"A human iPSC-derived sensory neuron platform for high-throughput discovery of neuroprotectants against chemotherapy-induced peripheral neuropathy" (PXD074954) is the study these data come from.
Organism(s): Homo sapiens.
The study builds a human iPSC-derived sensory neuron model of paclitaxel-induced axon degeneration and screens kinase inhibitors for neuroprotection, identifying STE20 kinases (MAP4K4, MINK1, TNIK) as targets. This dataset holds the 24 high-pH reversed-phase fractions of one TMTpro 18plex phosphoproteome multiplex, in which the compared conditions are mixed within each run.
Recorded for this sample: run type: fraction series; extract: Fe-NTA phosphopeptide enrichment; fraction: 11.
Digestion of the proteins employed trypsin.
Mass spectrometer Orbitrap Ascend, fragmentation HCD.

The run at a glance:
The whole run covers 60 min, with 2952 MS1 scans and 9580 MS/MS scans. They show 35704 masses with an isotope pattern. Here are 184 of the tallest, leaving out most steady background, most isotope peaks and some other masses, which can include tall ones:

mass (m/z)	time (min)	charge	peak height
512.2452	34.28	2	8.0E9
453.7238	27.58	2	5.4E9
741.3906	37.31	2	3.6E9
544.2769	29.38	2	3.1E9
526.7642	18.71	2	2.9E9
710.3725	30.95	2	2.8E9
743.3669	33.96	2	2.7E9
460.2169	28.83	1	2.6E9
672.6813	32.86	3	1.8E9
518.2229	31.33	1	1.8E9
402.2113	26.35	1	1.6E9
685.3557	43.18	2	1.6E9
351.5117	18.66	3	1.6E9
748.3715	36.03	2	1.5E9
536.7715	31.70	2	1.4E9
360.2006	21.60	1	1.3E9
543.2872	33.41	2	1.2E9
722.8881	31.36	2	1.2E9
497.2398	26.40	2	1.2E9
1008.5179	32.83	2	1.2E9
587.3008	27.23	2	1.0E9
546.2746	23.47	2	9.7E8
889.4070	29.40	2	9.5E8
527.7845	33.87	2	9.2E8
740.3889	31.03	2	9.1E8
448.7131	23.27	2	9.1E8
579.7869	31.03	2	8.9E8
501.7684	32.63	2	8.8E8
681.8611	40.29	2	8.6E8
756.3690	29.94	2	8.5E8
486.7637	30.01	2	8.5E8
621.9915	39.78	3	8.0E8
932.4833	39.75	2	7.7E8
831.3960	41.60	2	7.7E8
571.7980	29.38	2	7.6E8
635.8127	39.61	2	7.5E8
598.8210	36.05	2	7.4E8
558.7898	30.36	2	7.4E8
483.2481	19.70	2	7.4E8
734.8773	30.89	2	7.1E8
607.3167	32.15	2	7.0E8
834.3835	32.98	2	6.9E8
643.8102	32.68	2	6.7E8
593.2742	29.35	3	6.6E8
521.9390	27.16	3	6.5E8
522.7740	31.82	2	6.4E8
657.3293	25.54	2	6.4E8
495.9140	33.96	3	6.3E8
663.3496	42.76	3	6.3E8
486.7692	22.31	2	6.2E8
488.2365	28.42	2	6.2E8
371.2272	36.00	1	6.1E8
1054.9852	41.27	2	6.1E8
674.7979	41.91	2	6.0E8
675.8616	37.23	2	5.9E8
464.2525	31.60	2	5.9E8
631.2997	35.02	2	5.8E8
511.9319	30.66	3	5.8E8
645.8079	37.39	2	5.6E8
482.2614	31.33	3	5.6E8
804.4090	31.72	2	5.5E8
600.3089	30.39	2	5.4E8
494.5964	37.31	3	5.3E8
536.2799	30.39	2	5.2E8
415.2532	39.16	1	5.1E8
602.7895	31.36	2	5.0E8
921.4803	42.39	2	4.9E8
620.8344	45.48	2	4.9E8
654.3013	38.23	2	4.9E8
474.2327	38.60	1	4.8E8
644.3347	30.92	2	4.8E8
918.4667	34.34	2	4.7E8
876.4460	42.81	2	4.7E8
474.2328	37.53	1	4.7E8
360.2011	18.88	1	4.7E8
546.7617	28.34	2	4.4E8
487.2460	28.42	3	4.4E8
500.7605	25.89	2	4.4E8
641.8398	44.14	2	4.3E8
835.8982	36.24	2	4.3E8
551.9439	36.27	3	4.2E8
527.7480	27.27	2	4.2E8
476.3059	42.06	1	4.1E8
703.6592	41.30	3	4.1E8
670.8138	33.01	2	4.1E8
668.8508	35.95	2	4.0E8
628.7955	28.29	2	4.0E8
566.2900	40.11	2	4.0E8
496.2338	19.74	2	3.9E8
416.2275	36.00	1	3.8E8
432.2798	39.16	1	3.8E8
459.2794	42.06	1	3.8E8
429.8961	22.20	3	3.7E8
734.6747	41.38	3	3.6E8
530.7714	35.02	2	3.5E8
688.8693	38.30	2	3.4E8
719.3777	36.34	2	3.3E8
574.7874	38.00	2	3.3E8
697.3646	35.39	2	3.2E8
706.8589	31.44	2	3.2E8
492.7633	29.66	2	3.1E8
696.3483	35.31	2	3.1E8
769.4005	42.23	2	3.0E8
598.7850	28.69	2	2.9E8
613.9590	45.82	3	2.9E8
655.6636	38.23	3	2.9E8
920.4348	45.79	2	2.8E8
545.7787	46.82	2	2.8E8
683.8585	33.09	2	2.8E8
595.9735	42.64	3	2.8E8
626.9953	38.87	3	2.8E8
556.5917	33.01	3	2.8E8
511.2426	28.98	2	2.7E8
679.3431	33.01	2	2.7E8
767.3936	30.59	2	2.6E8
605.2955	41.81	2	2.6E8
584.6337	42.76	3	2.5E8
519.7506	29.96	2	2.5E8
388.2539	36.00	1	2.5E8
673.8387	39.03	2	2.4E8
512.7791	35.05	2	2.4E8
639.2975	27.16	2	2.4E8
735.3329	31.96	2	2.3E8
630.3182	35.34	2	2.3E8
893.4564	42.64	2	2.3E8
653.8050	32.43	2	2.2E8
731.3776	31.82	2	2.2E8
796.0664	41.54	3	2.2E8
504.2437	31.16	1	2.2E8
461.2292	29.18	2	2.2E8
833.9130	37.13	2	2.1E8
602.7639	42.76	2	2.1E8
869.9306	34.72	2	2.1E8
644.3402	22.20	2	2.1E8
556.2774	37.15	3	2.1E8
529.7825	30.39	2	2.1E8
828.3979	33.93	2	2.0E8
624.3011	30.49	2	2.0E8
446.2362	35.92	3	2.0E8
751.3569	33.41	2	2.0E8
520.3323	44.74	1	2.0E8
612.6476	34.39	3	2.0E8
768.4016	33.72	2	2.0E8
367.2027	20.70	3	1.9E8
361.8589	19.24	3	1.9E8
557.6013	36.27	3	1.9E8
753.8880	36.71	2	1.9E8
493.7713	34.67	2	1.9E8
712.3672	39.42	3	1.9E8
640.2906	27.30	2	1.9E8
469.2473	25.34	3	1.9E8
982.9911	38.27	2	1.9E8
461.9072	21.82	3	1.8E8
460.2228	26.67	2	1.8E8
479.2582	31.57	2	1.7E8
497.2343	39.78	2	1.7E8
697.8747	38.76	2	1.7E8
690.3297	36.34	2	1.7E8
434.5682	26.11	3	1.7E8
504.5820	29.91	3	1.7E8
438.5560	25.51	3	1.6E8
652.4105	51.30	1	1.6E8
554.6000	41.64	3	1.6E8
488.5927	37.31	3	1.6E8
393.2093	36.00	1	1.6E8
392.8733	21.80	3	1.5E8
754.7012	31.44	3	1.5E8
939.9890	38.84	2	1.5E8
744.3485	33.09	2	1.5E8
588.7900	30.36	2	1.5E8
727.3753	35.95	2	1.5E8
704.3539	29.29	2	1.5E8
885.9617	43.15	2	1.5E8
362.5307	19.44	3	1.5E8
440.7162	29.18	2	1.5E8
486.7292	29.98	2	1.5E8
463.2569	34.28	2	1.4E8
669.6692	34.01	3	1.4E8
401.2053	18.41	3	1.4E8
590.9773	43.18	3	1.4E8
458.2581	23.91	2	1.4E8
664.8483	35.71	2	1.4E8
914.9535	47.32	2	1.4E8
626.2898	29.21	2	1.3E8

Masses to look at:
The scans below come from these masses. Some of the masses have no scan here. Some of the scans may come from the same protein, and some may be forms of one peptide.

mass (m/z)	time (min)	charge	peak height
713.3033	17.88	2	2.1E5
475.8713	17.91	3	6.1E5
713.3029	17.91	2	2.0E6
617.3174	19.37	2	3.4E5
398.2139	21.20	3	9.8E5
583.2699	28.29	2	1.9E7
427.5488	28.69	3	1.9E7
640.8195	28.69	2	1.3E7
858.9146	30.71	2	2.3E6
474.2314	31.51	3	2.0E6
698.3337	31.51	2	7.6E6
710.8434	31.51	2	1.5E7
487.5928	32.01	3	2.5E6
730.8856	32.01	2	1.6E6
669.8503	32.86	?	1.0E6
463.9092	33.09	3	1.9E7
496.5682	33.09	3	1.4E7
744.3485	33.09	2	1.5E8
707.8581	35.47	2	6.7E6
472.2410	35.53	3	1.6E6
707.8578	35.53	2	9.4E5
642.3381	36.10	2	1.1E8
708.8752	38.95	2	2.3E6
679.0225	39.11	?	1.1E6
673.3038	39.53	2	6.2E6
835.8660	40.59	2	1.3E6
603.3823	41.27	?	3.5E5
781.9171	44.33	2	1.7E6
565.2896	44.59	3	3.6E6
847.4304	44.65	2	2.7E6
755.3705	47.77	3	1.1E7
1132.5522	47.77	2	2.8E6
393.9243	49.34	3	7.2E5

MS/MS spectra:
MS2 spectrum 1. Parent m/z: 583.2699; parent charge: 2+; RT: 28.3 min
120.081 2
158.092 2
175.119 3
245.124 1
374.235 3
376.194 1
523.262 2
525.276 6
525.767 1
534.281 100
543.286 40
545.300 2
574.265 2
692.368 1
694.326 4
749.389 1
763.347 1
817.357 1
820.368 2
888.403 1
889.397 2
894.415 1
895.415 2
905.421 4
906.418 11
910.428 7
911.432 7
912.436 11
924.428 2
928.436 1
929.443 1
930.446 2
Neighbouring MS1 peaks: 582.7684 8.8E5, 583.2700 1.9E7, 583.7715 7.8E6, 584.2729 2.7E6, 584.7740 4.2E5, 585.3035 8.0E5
Fragment annotation:
y_1 +R 175.119
y_4 +GGS 376.194
y_5 +F 523.262
y_7 +GN 694.326
y_1-NH3 158.092
y_2-NH3 245.124
b_3-H3PO4 545.300
b_4-H3PO4 692.368
b_5-H3PO4 749.389
prec-H3PO4++ 534.281
prec-H2O++ 574.265
imm F 120.081
Peptide call: [+304.2071]-S[+79.9663]GNFGGSR
Estimated probability: 99%
From: Heterogeneous nuclear ribonucleoproteins A2/B1 (HNRNPA2B1, P22626)

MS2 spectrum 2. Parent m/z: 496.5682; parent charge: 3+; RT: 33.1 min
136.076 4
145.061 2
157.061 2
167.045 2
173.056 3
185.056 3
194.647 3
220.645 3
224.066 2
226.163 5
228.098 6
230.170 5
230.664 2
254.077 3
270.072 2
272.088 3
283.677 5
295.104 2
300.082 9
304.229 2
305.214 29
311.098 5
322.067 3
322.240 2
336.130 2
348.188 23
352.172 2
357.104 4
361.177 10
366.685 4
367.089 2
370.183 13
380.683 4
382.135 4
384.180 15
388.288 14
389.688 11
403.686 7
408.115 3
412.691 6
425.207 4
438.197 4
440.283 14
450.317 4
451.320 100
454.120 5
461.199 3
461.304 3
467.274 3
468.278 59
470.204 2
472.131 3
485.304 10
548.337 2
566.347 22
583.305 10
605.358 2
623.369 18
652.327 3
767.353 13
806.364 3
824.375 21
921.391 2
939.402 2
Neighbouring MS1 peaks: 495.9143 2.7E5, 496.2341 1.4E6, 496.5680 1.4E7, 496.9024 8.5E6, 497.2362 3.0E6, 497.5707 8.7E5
Fragment annotation:
y_1 +K[+304.2071] 451.320
y_1++ 226.163
y_2 +D 566.347
y_2++ 283.677
y_3 +G 623.369
b_1 +[+304.2071]-Y 468.278
b_2 +D 583.305
y_2-H2O 548.337
y_3-H2O 605.358
b_3-H3PO4 652.327
b_4-H3PO4 767.353
b_5-H3PO4 824.375
b_6-H3PO4 939.402
a_1 440.283
internal DG-CO 145.061
internal DG 173.056
imm Y 136.076
intact tag 305.214
Peptide call: [+304.2071]-YDS[+79.9663]DGDK[+304.2071]
Estimated probability: 99%
From: Transducin-like enhancer protein 3 (TLE3, Q04726) (or a close relative)

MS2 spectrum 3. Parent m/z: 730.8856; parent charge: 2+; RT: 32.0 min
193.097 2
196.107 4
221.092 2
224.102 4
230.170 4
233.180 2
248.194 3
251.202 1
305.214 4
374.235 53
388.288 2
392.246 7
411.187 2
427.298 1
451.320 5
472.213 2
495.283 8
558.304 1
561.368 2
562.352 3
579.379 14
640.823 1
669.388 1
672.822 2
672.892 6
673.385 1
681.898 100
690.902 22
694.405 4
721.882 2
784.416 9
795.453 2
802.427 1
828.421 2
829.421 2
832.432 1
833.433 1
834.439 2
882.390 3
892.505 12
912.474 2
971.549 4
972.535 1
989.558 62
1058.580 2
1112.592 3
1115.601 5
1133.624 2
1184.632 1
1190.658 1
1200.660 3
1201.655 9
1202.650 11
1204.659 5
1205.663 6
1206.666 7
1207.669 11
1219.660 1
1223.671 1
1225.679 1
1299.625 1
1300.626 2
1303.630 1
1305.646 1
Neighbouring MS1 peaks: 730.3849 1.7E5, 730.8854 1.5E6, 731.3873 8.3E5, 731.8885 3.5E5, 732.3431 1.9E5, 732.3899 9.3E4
Fragment annotation:
y_1 +K[+304.2071] 451.320
y_2 +Q 579.379
y_3 +D 694.405
y_4 +T 795.453
y_5 +P 892.505
y_6 +P 989.558
y_6++ 495.283
b_1 +[+304.2071]-S[+79.9663] 472.213
b_5 882.390
y_2-H2O 561.368
y_2-NH3 562.352
y_6-H2O 971.549
y_6-NH3 972.535
b_4-H3PO4 669.388
b_5-H3PO4 784.416
b_6-H3PO4 912.474
prec-H3PO4++ 681.898
prec-H2O++ 721.882
internal PPTD 411.187
intact tag 305.214
Peptide call: [+304.2071]-S[+79.9663]PPTDQK[+304.2071]
Estimated probability: 99%
From: Uncharacterized protein KIAA1671 (KIAA1671, Q9BY89)

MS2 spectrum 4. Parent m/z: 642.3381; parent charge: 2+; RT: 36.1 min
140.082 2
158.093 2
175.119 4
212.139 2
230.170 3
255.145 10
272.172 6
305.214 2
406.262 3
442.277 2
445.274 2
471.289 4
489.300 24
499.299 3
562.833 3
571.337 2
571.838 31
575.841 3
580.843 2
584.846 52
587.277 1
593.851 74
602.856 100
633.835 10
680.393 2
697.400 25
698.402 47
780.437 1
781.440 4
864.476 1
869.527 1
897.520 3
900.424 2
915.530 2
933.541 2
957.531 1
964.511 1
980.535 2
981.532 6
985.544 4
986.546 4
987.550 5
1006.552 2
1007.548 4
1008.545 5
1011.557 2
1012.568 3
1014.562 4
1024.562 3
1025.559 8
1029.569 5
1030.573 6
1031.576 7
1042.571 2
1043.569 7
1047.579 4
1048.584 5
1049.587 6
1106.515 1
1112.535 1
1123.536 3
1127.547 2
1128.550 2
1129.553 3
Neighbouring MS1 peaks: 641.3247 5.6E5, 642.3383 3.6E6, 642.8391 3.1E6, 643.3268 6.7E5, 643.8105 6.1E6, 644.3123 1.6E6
Fragment annotation:
y_1 +R 175.119
y_2 +P 272.172
y_4 +GL 442.277
y_5 +G 499.299
y_7 +PT 697.400
b_1 +[+304.2071]-T 406.262
b_2 +T[+79.9663] 587.277
y_1-NH3 158.093
y_2-NH3 255.145
y_8-H3PO4 780.437
b_2-H3PO4 489.300
intact tag 305.214
Peptide call: [+304.2071]-TT[+79.9663]PTGGLPR
Estimated probability: 99%
From: Zinc finger protein Pegasus (IKZF5, Q9H5V7)

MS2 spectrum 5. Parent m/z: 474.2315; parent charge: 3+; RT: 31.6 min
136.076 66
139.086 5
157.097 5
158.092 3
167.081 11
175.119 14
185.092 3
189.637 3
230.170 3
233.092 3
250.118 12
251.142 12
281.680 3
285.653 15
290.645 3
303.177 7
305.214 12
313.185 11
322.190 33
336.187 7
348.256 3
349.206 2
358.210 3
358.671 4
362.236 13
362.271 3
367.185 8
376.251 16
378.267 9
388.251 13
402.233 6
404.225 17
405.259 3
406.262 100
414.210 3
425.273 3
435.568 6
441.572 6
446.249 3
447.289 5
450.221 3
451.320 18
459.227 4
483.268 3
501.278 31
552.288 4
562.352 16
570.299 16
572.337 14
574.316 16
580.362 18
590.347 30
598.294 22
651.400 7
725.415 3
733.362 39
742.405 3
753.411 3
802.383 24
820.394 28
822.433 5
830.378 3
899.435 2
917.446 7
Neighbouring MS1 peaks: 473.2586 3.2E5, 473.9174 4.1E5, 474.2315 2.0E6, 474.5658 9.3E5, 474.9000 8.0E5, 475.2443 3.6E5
Fragment annotation:
y_1 +R 175.119
y_2 +Q 303.177
y_3 +T 404.225
y_4 +P 501.278
y_4++ 251.142
b_1 +[+304.2071]-T 406.262
b_3 +PS 590.347
b_4 +Y 753.411
y_1-NH3 158.092
y_4-H2O 483.268
y_5-H3PO4 570.299
y_5-H3PO4++ 285.653
y_6-H3PO4 733.362
y_6-H3PO4++ 367.185
y_7-H3PO4 820.394
y_8-H3PO4 917.446
y_8-H3PO4++ 459.227
b_3-H2O 572.337
b_5-H3PO4 822.433
a_1 378.267
a_3 562.352
a_4 725.415
prec-H3PO4+++ 441.572
internal PS-CO 157.097
internal PS-H2O 167.081
internal PS 185.092
imm Y 136.076
intact tag 305.214
Peptide call: [+304.2071]-TPSYS[+79.9663]PTQR
Estimated probability: 99%
From: Histone-lysine N-methyltransferase 2A (KMT2A, Q03164)

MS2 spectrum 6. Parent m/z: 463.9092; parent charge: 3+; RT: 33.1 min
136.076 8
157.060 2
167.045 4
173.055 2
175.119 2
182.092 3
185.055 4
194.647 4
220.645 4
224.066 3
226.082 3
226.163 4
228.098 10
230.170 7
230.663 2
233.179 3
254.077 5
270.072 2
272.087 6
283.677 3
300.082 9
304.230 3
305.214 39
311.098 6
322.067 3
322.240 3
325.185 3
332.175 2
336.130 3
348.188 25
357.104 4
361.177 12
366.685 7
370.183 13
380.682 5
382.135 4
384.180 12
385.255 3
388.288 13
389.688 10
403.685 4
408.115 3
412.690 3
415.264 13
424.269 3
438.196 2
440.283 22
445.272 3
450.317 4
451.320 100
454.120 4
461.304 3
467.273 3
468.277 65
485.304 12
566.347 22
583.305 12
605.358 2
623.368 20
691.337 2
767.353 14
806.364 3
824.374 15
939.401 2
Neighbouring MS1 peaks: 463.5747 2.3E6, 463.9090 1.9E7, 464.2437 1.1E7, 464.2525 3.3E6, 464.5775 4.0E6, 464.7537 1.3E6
Relative to scan 2, the neutral mass is about 97.98 Da lighter. Recurring here: scan 2's b_1, b_2, y_1, y_1++, y_2, y_2++ and y_3.
Fragment annotation:
y_1 +K[+304.2071] 451.320
y_1++ 226.163
y_2 +D 566.347
y_2++ 283.677
y_3 +G 623.368
b_1 +[+304.2071]-Y 468.277
b_2 +D 583.305
b_4 +S[-18.0106]D 767.353
b_5 +G 824.374
b_6 +D 939.401
y_3-H2O 605.358
b_5-H2O 806.364
a_1 440.283
internal DS[-18.0106]-CO 157.060
internal DS[-18.0106]-H2O 167.045
internal DG 173.055
internal DS[-18.0106] 185.055
internal DS[-18.0106]D 300.082
internal DS[-18.0106]DG 357.104
imm Y 136.076
intact tag 305.214
Peptide call: [+304.2071]-YDS[-18.0106]DGDK[+304.2071]
Estimated probability: 80%
Competing matches: [+304.2071]-YDSD[-18.0106]GDK[+304.2071] (confidence 5%)
From: Transducin-like enhancer protein 3 (TLE3, Q04726) (or a close relative)

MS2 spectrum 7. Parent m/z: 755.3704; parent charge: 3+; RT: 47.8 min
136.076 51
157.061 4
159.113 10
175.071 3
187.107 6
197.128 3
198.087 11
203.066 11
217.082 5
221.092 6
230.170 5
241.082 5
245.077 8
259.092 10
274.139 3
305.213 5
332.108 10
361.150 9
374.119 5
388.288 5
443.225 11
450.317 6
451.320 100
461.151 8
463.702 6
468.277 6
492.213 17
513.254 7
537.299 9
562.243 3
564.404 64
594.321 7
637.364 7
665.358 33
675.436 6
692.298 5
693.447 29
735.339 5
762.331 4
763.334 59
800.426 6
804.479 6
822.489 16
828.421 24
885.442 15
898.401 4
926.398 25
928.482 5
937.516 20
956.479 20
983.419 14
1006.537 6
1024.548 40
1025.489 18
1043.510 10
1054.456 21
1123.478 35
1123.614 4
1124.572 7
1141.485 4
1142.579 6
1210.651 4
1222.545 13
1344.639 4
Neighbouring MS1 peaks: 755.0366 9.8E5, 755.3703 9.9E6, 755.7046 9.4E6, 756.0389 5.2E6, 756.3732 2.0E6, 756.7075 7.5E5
Fragment annotation:
y_1 +K[+304.2071] 451.320
y_2 +L 564.404
y_3 +E 693.447
y_4 +E 822.489
y_5 +D 937.516
y_6 +S 1024.548
y_7 +V 1123.614
y_8 +S 1210.651
b_1 +[+304.2071]-Y 468.277
b_3 +S[+79.9663]G 692.298
b_4 +A 763.334
b_5 +Y 926.398
b_6 +G 983.419
b_7 +A 1054.456
b_8 +S 1141.485
y_3-H2O 675.436
y_4-H2O 804.479
y_6-H2O 1006.537
b_2-H3PO4 537.299
b_3-H3PO4 594.321
b_4-H3PO4 665.358
b_5-H3PO4 828.421
b_6-H3PO4 885.442
b_7-H3PO4 956.479
b_8-H3PO4 1043.510
b_8-H2O 1123.478
b_9-H3PO4 1142.579
b_9-H2O 1222.545
b_11-H3PO4 1344.639
a_4 735.339
a_5 898.401
internal SV-CO 159.113
internal SD-CO 175.071
internal SV 187.107
internal SD 203.066
internal DE-CO 217.082
internal YG 221.092
internal EE-H2O 241.082
internal DE 245.077
internal EE 259.092
internal SVS 274.139
internal SDE 332.108
internal DEE 374.119
internal SDEE 461.151
imm Y 136.076
intact tag 305.213
Peptide call: [+304.2071]-YS[+79.9663]GAYGASVSDEELK[+304.2071]
Estimated probability: 99%
From: MICOS complex subunit MIC19 (CHCHD3, Q9NX63)

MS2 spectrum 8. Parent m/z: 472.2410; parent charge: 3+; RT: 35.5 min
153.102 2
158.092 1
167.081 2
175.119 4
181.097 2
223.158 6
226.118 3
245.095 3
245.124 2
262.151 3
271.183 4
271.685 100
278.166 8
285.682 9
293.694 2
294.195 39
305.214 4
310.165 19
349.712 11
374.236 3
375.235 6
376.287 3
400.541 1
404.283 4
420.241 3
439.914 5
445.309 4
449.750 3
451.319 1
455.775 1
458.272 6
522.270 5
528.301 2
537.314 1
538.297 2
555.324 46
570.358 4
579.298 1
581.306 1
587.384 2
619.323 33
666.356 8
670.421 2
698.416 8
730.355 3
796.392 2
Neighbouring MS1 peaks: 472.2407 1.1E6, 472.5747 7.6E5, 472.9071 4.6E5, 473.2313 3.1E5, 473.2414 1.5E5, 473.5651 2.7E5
Fragment annotation:
y_1 +R 175.119
y_2 +S 262.151
y_3 +I 375.235
y_4 +M[+15.9949] 522.270
y_5 +P 619.323
y_5++ 310.165
b_1 +[+304.2071]-V 404.283
b_4 +S[+79.9663]PQ 796.392
y_1-NH3 158.092
y_2-NH3 245.124
y_4-CH4SO 458.272
y_5-CH4SO 555.324
y_5-CH4SO++ 278.166
y_6-NH3 730.355
b_3-H3PO4 570.358
b_4-H3PO4 698.416
a_1 376.287
intact tag 305.214
Peptide call: [+304.2071]-VS[+79.9663]PQPM[+15.9949]ISR
Estimated probability: 99%
From: SLAIN motif-containing protein 2 (SLAIN2, Q9P270)

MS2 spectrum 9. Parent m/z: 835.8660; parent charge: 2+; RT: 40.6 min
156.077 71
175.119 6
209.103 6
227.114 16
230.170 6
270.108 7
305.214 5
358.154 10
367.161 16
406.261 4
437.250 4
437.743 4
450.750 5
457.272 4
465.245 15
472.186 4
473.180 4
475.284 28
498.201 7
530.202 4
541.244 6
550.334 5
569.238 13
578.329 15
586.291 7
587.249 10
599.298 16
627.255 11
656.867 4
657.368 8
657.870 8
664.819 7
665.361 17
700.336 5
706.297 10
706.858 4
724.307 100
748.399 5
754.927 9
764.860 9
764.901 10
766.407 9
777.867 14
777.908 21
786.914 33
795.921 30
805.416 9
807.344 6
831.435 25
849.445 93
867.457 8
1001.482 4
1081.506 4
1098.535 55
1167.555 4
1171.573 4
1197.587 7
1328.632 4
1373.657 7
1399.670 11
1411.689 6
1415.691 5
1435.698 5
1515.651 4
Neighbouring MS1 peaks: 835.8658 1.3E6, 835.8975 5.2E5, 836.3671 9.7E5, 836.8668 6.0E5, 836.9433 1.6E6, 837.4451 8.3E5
Fragment annotation:
y_1 +H 156.077
y_2 +A 227.114
y_3 +M 358.154
y_4 +D 473.180
y_5 +G 530.202
y_6 +P 627.255
y_7 +P 724.307
b_1 +[+304.2071]-C[+57.0215] 465.245
b_2 +L 578.329
b_3 +S 665.361
b_4 +T 766.407
b_11 1515.651
y_2-H2O 209.103
y_7-H2O 706.297
y_8-H3PO4 807.344
b_4-H2O 748.399
b_5-H3PO4 849.445
a_1 437.250
a_2 550.334
internal PGD 270.108
internal PPGD 367.161
internal PGDMA 472.186
internal PPGDM 498.201
internal PPGDMA 569.238
intact tag 305.214
Peptide call: [+304.2071]-C[+57.0215]LSTT[+79.9663]PPGDMAH
Estimated probability: 99%
From: Uncharacterized protein KIAA1671 (KIAA1671, Q9BY89)

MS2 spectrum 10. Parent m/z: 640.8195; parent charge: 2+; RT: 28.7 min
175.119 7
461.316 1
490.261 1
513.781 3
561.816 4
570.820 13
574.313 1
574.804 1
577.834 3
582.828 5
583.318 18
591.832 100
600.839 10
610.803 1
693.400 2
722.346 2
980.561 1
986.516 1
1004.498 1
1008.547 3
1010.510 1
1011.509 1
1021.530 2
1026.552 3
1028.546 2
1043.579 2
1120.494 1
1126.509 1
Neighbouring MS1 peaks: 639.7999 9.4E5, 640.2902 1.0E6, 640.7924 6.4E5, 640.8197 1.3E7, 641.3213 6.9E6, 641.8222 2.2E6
Fragment annotation:
y_1 +R 175.119
y_4 +VSE 490.261
b_1 +[+304.2071]-R 461.316
y_6-H3PO4 722.346
b_3-H3PO4 693.400
b_6-H3PO4 1008.547
prec-H3PO4++ 591.832
Peptide call: [+304.2071]-RYS[+79.9663]VSER
Estimated probability: 95%
From: Histone-lysine N-methyltransferase 2A (KMT2A, Q03164) (or a close relative)

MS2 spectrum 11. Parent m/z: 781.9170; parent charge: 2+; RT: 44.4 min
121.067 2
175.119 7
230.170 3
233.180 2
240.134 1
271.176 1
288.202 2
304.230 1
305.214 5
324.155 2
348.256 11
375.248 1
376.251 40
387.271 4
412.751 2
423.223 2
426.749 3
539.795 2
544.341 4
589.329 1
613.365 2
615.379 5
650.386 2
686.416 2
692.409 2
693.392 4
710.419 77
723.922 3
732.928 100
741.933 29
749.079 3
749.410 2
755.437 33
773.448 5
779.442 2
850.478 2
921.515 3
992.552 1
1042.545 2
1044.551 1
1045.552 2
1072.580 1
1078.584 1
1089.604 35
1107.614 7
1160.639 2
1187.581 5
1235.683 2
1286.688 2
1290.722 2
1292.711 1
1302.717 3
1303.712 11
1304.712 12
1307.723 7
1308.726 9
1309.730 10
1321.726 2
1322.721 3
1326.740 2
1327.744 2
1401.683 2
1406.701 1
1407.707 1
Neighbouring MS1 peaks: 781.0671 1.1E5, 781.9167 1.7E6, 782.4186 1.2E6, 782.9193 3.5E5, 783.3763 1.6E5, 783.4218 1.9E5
Fragment annotation:
y_1 +R 175.119
y_2 +I 288.202
y_3 +V 387.271
y_5 +PE 613.365
y_6 +P 710.419
y_11 1187.581
b_1 +[+304.2071]-A 376.251
b_3 +PA 544.341
b_4 +A 615.379
b_5 +A 686.416
y_2-NH3 271.176
y_6-H2O 692.409
y_6-NH3 693.392
y_7-H3PO4 779.442
y_8-H3PO4 850.478
y_9-H3PO4 921.515
y_10-H3PO4 992.552
y_11-H3PO4 1089.604
b_6-H3PO4 755.437
b_9-H3PO4 1078.584
a_1 348.256
prec-H3PO4++ 732.928
internal PAA 240.134
internal PPE 324.155
internal PPEV 423.223
intact tag 305.214
Peptide call: [+304.2071]-APAAAS[+79.9663]PPEVIR
Estimated probability: 99%
From: Peroxisome biogenesis factor 10 (PEX10, O60683)

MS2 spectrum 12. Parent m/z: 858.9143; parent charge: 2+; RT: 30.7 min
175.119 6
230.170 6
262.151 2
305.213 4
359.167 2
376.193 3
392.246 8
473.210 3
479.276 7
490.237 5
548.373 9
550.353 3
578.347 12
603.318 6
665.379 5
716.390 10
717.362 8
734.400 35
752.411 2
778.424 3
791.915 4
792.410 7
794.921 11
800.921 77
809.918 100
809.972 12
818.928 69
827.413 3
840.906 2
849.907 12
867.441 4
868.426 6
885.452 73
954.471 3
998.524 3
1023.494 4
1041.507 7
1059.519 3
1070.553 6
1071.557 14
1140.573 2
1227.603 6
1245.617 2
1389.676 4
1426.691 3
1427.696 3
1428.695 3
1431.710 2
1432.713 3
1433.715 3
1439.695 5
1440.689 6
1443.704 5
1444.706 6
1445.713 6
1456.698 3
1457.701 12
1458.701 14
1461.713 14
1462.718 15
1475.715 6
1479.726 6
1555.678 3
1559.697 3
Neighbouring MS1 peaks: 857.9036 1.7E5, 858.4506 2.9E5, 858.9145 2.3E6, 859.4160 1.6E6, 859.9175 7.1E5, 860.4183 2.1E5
Fragment annotation:
y_1 +R 175.119
y_2 +S 262.151
y_3 +N 376.193
y_4 +N 490.237
y_5 +I 603.318
y_6 +N 717.362
y_8 +PA 885.452
b_1 +[+304.2071]-S 392.246
b_2 +S 479.276
b_3 +V 578.347
b_4 +S 665.379
b_9 1227.603
y_3-NH3 359.167
y_4-NH3 473.210
y_8-H2O 867.441
y_8-NH3 868.426
y_9-H3PO4 954.471
y_10-H3PO4 1041.507
y_11-H3PO4 1140.573
b_5-H3PO4 734.400
a_3 550.353
prec-H3PO4++ 809.918
prec-H2O++ 849.907
intact tag 305.213
Peptide call: [+304.2071]-SSVSS[+79.9663]PANINNSR
Estimated probability: 99%
From: Mineralocorticoid receptor (NR3C2, P08235)

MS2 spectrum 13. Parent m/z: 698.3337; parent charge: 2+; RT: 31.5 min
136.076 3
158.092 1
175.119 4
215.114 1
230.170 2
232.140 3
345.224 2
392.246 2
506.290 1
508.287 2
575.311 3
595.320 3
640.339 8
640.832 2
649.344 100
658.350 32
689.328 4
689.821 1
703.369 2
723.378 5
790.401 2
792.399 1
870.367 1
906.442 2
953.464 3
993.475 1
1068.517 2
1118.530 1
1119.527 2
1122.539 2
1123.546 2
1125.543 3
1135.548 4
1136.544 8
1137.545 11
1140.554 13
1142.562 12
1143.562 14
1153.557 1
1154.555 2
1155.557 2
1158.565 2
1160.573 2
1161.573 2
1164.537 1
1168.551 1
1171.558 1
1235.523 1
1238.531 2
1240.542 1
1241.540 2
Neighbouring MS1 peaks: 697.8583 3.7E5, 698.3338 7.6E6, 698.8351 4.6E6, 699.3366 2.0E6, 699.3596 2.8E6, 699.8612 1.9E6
Fragment annotation:
y_1 +R 175.119
y_2 +G 232.140
y_3 +I 345.224
y_4 +Y 508.287
y_5 +S 595.320
y_6 +Q 723.378
b_1 +[+304.2071]-S 392.246
b_2 +N 506.290
y_1-NH3 158.092
y_2-NH3 215.114
y_7-H3PO4 792.399
y_8-H3PO4 906.442
b_3-H3PO4 575.311
b_4-H3PO4 703.369
b_5-H3PO4 790.401
b_5-H2O 870.367
b_6-H3PO4 953.464
prec-H3PO4++ 649.344
prec-H2O++ 689.328
prec-NH3++ 689.821
imm Y 136.076
Peptide call: [+304.2071]-SNS[+79.9663]QSYIGR
Estimated probability: 95%
From: Serine/threonine-protein kinase D1 (PRKD1, Q15139)

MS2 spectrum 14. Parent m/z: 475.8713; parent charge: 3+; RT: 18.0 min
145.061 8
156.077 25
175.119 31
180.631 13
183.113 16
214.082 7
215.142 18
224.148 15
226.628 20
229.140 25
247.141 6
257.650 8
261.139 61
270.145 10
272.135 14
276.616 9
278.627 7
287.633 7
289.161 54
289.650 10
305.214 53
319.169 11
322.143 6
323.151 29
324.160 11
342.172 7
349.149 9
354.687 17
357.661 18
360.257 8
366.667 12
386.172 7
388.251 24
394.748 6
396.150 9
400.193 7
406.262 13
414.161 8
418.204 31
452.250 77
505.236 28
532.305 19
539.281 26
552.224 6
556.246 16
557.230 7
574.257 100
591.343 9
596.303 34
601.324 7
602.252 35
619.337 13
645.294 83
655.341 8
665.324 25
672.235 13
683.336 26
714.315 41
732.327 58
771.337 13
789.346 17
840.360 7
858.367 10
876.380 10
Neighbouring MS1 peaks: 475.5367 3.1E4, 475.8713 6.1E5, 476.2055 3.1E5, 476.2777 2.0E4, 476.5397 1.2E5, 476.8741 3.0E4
Fragment annotation:
y_1 +R 175.119
y_2 +N 289.161
y_3 +E 418.204
y_4 +S 505.236
y_5 +S[+79.9663] 672.235
b_1 +[+304.2071]-M[+15.9949] 452.250
b_2 +S 539.281
b_3 +G 596.303
b_4 +S 683.336
y_2-NH3 272.135
y_3-H2O 400.193
y_5-H3PO4 574.257
y_5-H3PO4++ 287.633
y_6-H3PO4 645.294
y_6-H3PO4++ 323.151
y_7-H3PO4 732.327
y_7-H3PO4++ 366.667
y_8-H3PO4 789.346
y_9-H3PO4 876.380
b_3-CH4SO 532.305
b_4-CH4SO 619.337
b_4-H2O 665.324
a_4 655.341
internal SG 145.061
intact tag 305.214
Peptide call: [+304.2071]-M[+15.9949]SGSAS[+79.9663]SENR
Estimated probability: 90%
Competing matches: [+304.2071]-M[+15.9949]SGSASS[+79.9663]ENR (confidence 10%)
From: Trans-Golgi network integral membrane protein 2 (TGOLN2, O43493)

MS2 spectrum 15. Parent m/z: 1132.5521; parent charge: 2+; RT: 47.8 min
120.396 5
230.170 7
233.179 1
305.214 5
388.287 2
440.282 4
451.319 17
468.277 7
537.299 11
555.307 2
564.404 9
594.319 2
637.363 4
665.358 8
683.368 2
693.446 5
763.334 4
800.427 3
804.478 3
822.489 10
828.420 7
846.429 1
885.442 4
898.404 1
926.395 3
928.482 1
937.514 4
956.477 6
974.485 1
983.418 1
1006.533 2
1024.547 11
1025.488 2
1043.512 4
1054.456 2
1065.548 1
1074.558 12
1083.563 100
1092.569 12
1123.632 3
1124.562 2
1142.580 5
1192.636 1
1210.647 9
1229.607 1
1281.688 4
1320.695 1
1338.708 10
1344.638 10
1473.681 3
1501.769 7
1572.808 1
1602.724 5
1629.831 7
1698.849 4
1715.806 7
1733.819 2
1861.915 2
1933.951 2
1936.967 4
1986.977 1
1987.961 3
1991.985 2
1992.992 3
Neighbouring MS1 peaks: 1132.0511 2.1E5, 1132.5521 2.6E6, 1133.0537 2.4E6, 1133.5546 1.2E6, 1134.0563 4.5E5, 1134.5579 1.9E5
The same neutral mass as scan 7, at another charge and at about the same time. The peaks in common include scan 7's b_7, y_1, y_2, y_3, y_4, y_5, y_6 and y_8.
Fragment annotation:
y_1 +K[+304.2071] 451.319
y_2 +L 564.404
y_3 +E 693.446
y_4 +E 822.489
y_5 +D 937.514
y_6 +S 1024.547
y_8 +SV 1210.647
y_9 +A 1281.688
y_10 +G 1338.708
y_11 +Y 1501.769
y_12 +A 1572.808
y_13 +G 1629.831
b_1 +[+304.2071]-Y 468.277
b_4 +S[+79.9663]GA 763.334
b_5 +Y 926.395
b_6 +G 983.418
b_7 +A 1054.456
y_4-H2O 804.478
y_6-H2O 1006.533
y_8-H2O 1192.636
y_10-H2O 1320.695
y_14-H3PO4 1698.849
b_2-H3PO4 537.299
b_3-H3PO4 594.319
b_4-H3PO4 665.358
b_5-H3PO4 828.420
b_6-H3PO4 885.442
b_7-H3PO4 956.477
b_8-H3PO4 1043.512
b_9-H3PO4 1142.580
b_10-H3PO4 1229.607
b_11-H3PO4 1344.638
b_12-H3PO4 1473.681
b_13-H3PO4 1602.724
b_14-H3PO4 1715.806
a_1 440.282
a_5 898.404
prec-H3PO4++ 1083.563
intact tag 305.214
Peptide call: [+304.2071]-YS[+79.9663]GAYGASVSDEELK[+304.2071]
Estimated probability: 99%
From: MICOS complex subunit MIC19 (CHCHD3, Q9NX63)

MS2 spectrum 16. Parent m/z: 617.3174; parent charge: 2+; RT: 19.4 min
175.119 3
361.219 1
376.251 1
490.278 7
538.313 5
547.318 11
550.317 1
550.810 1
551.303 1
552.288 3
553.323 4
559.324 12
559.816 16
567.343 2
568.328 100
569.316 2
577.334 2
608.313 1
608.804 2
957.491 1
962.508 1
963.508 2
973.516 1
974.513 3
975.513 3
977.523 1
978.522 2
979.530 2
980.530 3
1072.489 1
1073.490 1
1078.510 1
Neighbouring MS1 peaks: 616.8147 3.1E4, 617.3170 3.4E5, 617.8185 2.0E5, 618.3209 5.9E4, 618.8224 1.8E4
Fragment annotation:
y_1 +R 175.119
y_3 +SV 361.219
b_1 +[+304.2071]-A 376.251
b_3 +SS 550.317
prec-H3PO4++ 568.328
prec-H2O++ 608.313
prec-NH3++ 608.804
Peptide call: [+304.2071]-ASSS[+79.9663]RSVR
Estimated probability: 80%
Competing matches: [+304.2071]-AS[+79.9663]SSRSVR (confidence 5%); [+304.2071]-ASS[+79.9663]SRSVR (confidence 5%)
From: Lamin-B1 (LMNB1, P20700)

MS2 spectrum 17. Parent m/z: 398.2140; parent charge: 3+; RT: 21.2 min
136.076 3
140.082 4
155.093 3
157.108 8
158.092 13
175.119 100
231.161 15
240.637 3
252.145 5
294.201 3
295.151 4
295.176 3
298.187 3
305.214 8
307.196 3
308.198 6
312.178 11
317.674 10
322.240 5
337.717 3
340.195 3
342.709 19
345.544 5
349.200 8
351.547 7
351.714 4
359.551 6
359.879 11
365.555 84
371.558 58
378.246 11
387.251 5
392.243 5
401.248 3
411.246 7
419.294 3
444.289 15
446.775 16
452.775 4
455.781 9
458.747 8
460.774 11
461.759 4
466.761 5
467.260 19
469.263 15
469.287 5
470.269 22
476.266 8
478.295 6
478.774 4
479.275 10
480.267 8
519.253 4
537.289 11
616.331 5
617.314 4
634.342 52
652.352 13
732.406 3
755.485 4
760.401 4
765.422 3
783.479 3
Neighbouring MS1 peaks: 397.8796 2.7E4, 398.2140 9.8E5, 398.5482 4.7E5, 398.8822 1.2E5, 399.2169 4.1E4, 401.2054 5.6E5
Fragment annotation:
y_1 +R 175.119
y_2 +H 312.178
y_3 +V 411.246
b_1++ +[+304.2071]-R 231.161
b_3++ +PG 308.198
y_1-H2O 157.108
y_1-NH3 158.092
y_2-NH3 295.151
y_4-H3PO4 480.267
y_4-H3PO4++ 240.637
y_5-H3PO4 537.289
y_6-H3PO4 634.342
y_6-H3PO4++ 317.674
b_4-H3PO4++ 342.709
b_5-H3PO4 783.479
b_5-H3PO4++ 392.243
b_6-H3PO4++ 460.774
prec-H3PO4+++ 365.555
intact tag 305.214
Peptide call: [+304.2071]-RPGS[+79.9663]VHR
Estimated probability: 99%
From: Muscarinic acetylcholine receptor M1 (CHRM1, P11229)

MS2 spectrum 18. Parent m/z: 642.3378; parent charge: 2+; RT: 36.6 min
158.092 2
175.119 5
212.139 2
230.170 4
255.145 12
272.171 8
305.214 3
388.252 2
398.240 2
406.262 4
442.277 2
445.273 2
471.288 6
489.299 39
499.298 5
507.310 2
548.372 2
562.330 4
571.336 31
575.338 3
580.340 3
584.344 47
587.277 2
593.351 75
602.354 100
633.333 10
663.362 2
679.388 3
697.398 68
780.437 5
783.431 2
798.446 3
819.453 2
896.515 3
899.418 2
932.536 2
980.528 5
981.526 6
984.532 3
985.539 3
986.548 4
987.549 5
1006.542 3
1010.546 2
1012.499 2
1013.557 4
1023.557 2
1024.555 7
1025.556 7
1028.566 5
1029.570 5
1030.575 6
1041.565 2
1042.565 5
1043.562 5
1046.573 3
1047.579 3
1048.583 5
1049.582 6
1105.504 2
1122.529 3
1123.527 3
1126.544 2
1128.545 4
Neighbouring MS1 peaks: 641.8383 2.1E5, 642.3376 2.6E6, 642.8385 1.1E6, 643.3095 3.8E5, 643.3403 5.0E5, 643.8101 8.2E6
Same precursor as scan 4. Recurring here: that scan's b_1, b_2, y_1, y_2, y_4, y_5 and y_7.
Fragment annotation:
y_1 +R 175.119
y_2 +P 272.171
y_4 +GL 442.277
y_5 +G 499.298
y_7 +PT 697.398
b_1 +[+304.2071]-T 406.262
b_2 +T[+79.9663] 587.277
b_6 899.418
b_7 +L 1012.499
y_1-NH3 158.092
y_2-NH3 255.145
y_7-H2O 679.388
y_8-H3PO4 780.437
b_2-H3PO4 489.299
prec-H3PO4++ 593.351
prec-H2O++ 633.333
intact tag 305.214
Peptide call: [+304.2071]-TT[+79.9663]PTGGLPR
Estimated probability: 98%
From: Zinc finger protein Pegasus (IKZF5, Q9H5V7)

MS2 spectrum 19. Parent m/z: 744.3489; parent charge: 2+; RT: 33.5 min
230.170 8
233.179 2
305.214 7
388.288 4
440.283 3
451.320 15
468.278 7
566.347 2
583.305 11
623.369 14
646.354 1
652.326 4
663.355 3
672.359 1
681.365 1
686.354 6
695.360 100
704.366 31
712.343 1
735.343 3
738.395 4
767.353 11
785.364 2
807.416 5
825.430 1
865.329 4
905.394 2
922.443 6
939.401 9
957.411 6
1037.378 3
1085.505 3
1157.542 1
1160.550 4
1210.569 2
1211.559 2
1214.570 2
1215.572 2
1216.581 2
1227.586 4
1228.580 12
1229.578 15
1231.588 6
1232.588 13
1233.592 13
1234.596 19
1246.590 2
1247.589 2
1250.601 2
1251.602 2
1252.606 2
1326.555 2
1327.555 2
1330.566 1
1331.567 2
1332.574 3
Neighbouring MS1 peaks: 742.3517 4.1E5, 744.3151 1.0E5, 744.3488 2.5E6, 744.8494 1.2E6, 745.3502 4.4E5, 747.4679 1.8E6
The same neutral mass as scan 2, in a different charge state and at about the same time. Recurring here: scan 2's b_1, b_2, y_1, y_2 and y_3.
Fragment annotation:
y_1 +K[+304.2071] 451.320
y_2 +D 566.347
y_3 +G 623.369
y_4 +D 738.395
y_5 +S[+79.9663] 905.394
b_1 +[+304.2071]-Y 468.278
b_2 +D 583.305
b_4 +S[+79.9663]D 865.329
b_6 +GD 1037.378
y_5-H3PO4 807.416
y_6-H3PO4 922.443
b_3-H3PO4 652.326
b_4-H3PO4 767.353
b_6-H3PO4 939.401
a_1 440.283
prec-H3PO4++ 695.360
prec-H2O++ 735.343
intact tag 305.214
Peptide call: [+304.2071]-YDS[+79.9663]DGDK[+304.2071]
Estimated probability: 99%
From: Transducin-like enhancer protein 3 (TLE3, Q04726) (or a close relative)

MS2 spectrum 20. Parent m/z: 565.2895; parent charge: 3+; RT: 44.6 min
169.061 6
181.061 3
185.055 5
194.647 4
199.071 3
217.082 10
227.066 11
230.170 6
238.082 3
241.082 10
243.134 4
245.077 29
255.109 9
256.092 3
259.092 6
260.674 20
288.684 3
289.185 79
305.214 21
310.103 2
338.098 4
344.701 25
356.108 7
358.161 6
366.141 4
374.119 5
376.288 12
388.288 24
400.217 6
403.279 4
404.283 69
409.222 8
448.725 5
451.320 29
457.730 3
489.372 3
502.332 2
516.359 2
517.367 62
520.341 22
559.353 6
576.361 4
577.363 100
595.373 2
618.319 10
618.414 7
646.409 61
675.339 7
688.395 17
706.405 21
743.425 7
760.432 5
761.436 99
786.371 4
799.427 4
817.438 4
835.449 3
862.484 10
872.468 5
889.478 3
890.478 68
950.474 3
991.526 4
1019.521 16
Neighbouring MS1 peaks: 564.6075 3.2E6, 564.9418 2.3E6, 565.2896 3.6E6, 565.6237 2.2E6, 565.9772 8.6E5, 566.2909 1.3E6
Fragment annotation:
y_1 +K[+304.2071] 451.320
y_2 +S[+79.9663] 618.319
y_3 +G 675.339
b_1 +[+304.2071]-V 404.283
b_2 +L 517.367
b_3 +E 646.409
b_4 +D 761.436
b_5 +E 890.478
b_6 +E 1019.521
y_2-H3PO4 520.341
y_2-H3PO4++ 260.674
y_3-H3PO4 577.363
y_3-H3PO4++ 289.185
y_4-H3PO4 706.405
y_4-H2O 786.371
y_5-H3PO4 835.449
y_6-H3PO4 950.474
b_4-H2O 743.425
b_5-H2O 872.468
a_1 376.288
a_2 489.372
a_3 618.414
a_5 862.484
a_6 991.526
internal ED-CO 217.082
internal ED-H2O 227.066
internal EE-H2O 241.082
internal LE 243.134
internal ED 245.077
internal EE 259.092
internal EDE-H2O 356.108
internal LED 358.161
internal EDE 374.119
intact tag 305.214
Peptide call: [+304.2071]-VLEDEEGS[+79.9663]K[+304.2071]
Estimated probability: 99%
From: Exosome complex component RRP42 (EXOSC7, Q15024)

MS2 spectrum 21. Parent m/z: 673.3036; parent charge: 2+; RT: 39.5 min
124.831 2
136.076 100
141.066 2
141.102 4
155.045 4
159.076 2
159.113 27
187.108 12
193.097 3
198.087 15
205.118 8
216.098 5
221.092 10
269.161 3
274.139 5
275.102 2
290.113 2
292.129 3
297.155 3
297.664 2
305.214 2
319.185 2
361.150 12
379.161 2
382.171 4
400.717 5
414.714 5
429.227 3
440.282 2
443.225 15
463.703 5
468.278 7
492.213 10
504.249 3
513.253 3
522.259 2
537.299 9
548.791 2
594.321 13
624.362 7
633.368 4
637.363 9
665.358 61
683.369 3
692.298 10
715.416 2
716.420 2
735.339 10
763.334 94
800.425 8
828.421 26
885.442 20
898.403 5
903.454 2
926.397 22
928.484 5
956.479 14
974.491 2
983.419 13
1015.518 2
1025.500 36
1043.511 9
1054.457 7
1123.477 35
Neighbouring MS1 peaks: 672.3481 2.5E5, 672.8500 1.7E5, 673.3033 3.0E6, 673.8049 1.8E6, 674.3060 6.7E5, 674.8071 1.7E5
Against scan 7, the neutral mass is about 918.50 Da lighter. The peaks in common include that scan's b_1, b_3, b_4, b_5, b_6 and b_7. Moved by the same mass: scan 7's y_7 to 205.118 (y_2 here).
Fragment annotation:
y_2 +VS 205.118
b_1 +[+304.2071]-Y 468.278
b_3 +S[+79.9663]G 692.298
b_4 +A 763.334
b_5 +Y 926.397
b_6 +G 983.419
b_7 +A 1054.457
y_2-H2O 187.108
y_3-H2O 274.139
b_2-H3PO4 537.299
b_3-H3PO4 594.321
b_4-H3PO4 665.358
b_5-H3PO4 828.421
b_6-H3PO4 885.442
b_7-H3PO4 956.479
b_8-H3PO4 1043.511
b_8-H2O 1123.477
a_1 440.282
a_4 735.339
a_5 898.403
internal AS-H2O 141.066
internal AS 159.076
internal YG-CO 193.097
internal GAS-H2O 198.087
internal GAS 216.098
internal YG 221.092
internal GAY 292.129
internal YGAS 379.161
imm Y 136.076
intact tag 305.214
Peptide call: [+304.2071]-YS[+79.9663]GAYGASVS
Estimated probability: 99%
From: MICOS complex subunit MIC19 (CHCHD3, Q9NX63)

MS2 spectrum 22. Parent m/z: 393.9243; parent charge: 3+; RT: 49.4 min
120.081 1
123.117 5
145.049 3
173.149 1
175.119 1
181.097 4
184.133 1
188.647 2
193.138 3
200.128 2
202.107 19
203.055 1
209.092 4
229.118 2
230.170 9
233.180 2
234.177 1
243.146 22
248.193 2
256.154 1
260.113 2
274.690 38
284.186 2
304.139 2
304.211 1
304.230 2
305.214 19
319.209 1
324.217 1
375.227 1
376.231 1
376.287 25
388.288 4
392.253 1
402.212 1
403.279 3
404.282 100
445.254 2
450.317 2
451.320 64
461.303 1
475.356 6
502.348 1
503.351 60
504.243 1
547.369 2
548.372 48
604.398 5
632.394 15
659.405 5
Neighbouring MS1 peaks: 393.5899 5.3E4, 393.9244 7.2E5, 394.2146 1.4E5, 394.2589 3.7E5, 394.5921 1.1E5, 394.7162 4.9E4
Fragment annotation: none made
Peptide call: no confident match

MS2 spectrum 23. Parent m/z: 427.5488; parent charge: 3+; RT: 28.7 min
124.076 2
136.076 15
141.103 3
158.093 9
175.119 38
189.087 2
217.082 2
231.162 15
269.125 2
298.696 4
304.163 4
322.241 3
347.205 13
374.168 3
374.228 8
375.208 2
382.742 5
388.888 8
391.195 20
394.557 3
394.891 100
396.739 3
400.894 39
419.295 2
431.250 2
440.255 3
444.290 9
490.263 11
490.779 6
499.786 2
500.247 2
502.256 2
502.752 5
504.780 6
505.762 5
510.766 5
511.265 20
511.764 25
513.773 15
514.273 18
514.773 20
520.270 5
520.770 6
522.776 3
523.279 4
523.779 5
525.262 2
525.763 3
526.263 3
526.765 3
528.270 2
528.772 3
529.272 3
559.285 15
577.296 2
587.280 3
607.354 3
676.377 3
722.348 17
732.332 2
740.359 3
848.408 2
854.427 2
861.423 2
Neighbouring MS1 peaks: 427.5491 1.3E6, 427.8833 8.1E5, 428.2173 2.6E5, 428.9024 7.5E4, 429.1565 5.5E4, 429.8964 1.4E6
Fragment annotation:
y_1 +R 175.119
y_2 +E 304.163
y_3 +S 391.195
y_4 +V 490.263
b_1++ +[+304.2071]-R 231.162
y_1-NH3 158.093
y_3-NH3 374.168
y_5-H3PO4 559.285
y_6-H3PO4 722.348
b_2-NH3 607.354
b_3-H3PO4++ 347.205
b_4-H3PO4++ 396.739
b_5-H3PO4++ 440.255
b_6-H3PO4++ 504.780
prec-H3PO4+++ 394.891
internal SE-CO 189.087
internal SE 217.082
imm Y 136.076
Peptide call: [+304.2071]-RYS[+79.9663]VSER
Estimated probability: 99%
From: Histone-lysine N-methyltransferase 2A (KMT2A, Q03164) (or a close relative)

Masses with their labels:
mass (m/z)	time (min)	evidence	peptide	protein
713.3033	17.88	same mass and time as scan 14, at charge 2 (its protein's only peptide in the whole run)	[+304.2071]-M[+15.9949]SGSAS[+79.9663]SENR (site uncertain)	TGOLN2 (rests on one peptide)
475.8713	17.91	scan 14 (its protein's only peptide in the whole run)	[+304.2071]-M[+15.9949]SGSAS[+79.9663]SENR (site uncertain)	TGOLN2 (rests on one peptide)
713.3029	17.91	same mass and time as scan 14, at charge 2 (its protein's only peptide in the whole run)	[+304.2071]-M[+15.9949]SGSAS[+79.9663]SENR (site uncertain)	TGOLN2 (rests on one peptide)
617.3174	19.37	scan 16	[+304.2071]-ASSS[+79.9663]RSVR (site uncertain)	LMNB1
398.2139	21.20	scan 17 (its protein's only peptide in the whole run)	[+304.2071]-RPGS[+79.9663]VHR	CHRM1 (rests on one peptide)
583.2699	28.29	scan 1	[+304.2071]-S[+79.9663]GNFGGSR	HNRNPA2B1
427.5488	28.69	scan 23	[+304.2071]-RYS[+79.9663]VSER	KMT2A (or a close relative)
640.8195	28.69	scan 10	[+304.2071]-RYS[+79.9663]VSER	KMT2A (or a close relative)
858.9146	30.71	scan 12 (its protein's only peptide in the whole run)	[+304.2071]-SSVSS[+79.9663]PANINNSR	NR3C2 (rests on one peptide)
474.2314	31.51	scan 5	[+304.2071]-TPSYS[+79.9663]PTQR	KMT2A
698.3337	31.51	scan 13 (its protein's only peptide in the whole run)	[+304.2071]-SNS[+79.9663]QSYIGR	PRKD1 (rests on one peptide)
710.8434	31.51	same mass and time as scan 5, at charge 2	[+304.2071]-TPSYS[+79.9663]PTQR	KMT2A
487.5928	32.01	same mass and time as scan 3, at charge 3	[+304.2071]-S[+79.9663]PPTDQK[+304.2071]	KIAA1671
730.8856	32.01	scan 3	[+304.2071]-S[+79.9663]PPTDQK[+304.2071]	KIAA1671
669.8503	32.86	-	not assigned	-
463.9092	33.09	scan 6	[+304.2071]-YDS[-18.0106]DGDK[+304.2071] (site uncertain)	TLE3 (or a close relative)
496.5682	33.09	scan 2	[+304.2071]-YDS[+79.9663]DGDK[+304.2071]	TLE3 (or a close relative)
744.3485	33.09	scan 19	[+304.2071]-YDS[+79.9663]DGDK[+304.2071]	TLE3 (or a close relative)
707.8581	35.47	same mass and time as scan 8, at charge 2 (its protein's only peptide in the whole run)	[+304.2071]-VS[+79.9663]PQPM[+15.9949]ISR	SLAIN2 (rests on one peptide)
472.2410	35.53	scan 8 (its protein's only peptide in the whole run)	[+304.2071]-VS[+79.9663]PQPM[+15.9949]ISR	SLAIN2 (rests on one peptide)
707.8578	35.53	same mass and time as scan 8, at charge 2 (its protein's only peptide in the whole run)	[+304.2071]-VS[+79.9663]PQPM[+15.9949]ISR	SLAIN2 (rests on one peptide)
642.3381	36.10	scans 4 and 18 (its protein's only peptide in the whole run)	[+304.2071]-TT[+79.9663]PTGGLPR	IKZF5 (rests on one peptide)
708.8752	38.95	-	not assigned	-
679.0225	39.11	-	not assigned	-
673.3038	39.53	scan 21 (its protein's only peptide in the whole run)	[+304.2071]-YS[+79.9663]GAYGASVS	CHCHD3 (rests on one peptide)
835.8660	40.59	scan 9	[+304.2071]-C[+57.0215]LSTT[+79.9663]PPGDMAH	KIAA1671
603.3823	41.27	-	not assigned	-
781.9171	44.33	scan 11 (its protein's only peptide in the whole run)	[+304.2071]-APAAAS[+79.9663]PPEVIR	PEX10 (rests on one peptide)
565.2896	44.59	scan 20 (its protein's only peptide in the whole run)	[+304.2071]-VLEDEEGS[+79.9663]K[+304.2071]	EXOSC7 (rests on one peptide)
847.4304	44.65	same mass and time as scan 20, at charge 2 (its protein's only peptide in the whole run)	[+304.2071]-VLEDEEGS[+79.9663]K[+304.2071]	EXOSC7 (rests on one peptide)
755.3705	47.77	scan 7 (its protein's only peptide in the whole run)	[+304.2071]-YS[+79.9663]GAYGASVSDEELK[+304.2071]	CHCHD3 (rests on one peptide)
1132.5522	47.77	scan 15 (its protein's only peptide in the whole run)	[+304.2071]-YS[+79.9663]GAYGASVSDEELK[+304.2071]	CHCHD3 (rests on one peptide)
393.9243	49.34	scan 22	not assigned	-

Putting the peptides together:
- Scans 3 and 9: 2 peptides of Uncharacterized protein KIAA1671 (KIAA1671, Q9BY89). These scans cover residues 631-642 and 1366-1372 of its 1806 residues.
- Scans 5, 10 and 23: 2 peptides of Histone-lysine N-methyltransferase 2A (KMT2A, Q03164). These scans cover residues 530-536 and 2147-2155 of its 3969 residues. 1 of the peptides could also come from a close relative.
- Scans 7, 15 and 21: 2 peptides of MICOS complex subunit MIC19 (CHCHD3, Q9NX63). These scans cover residues 49-63 of its 227 residues.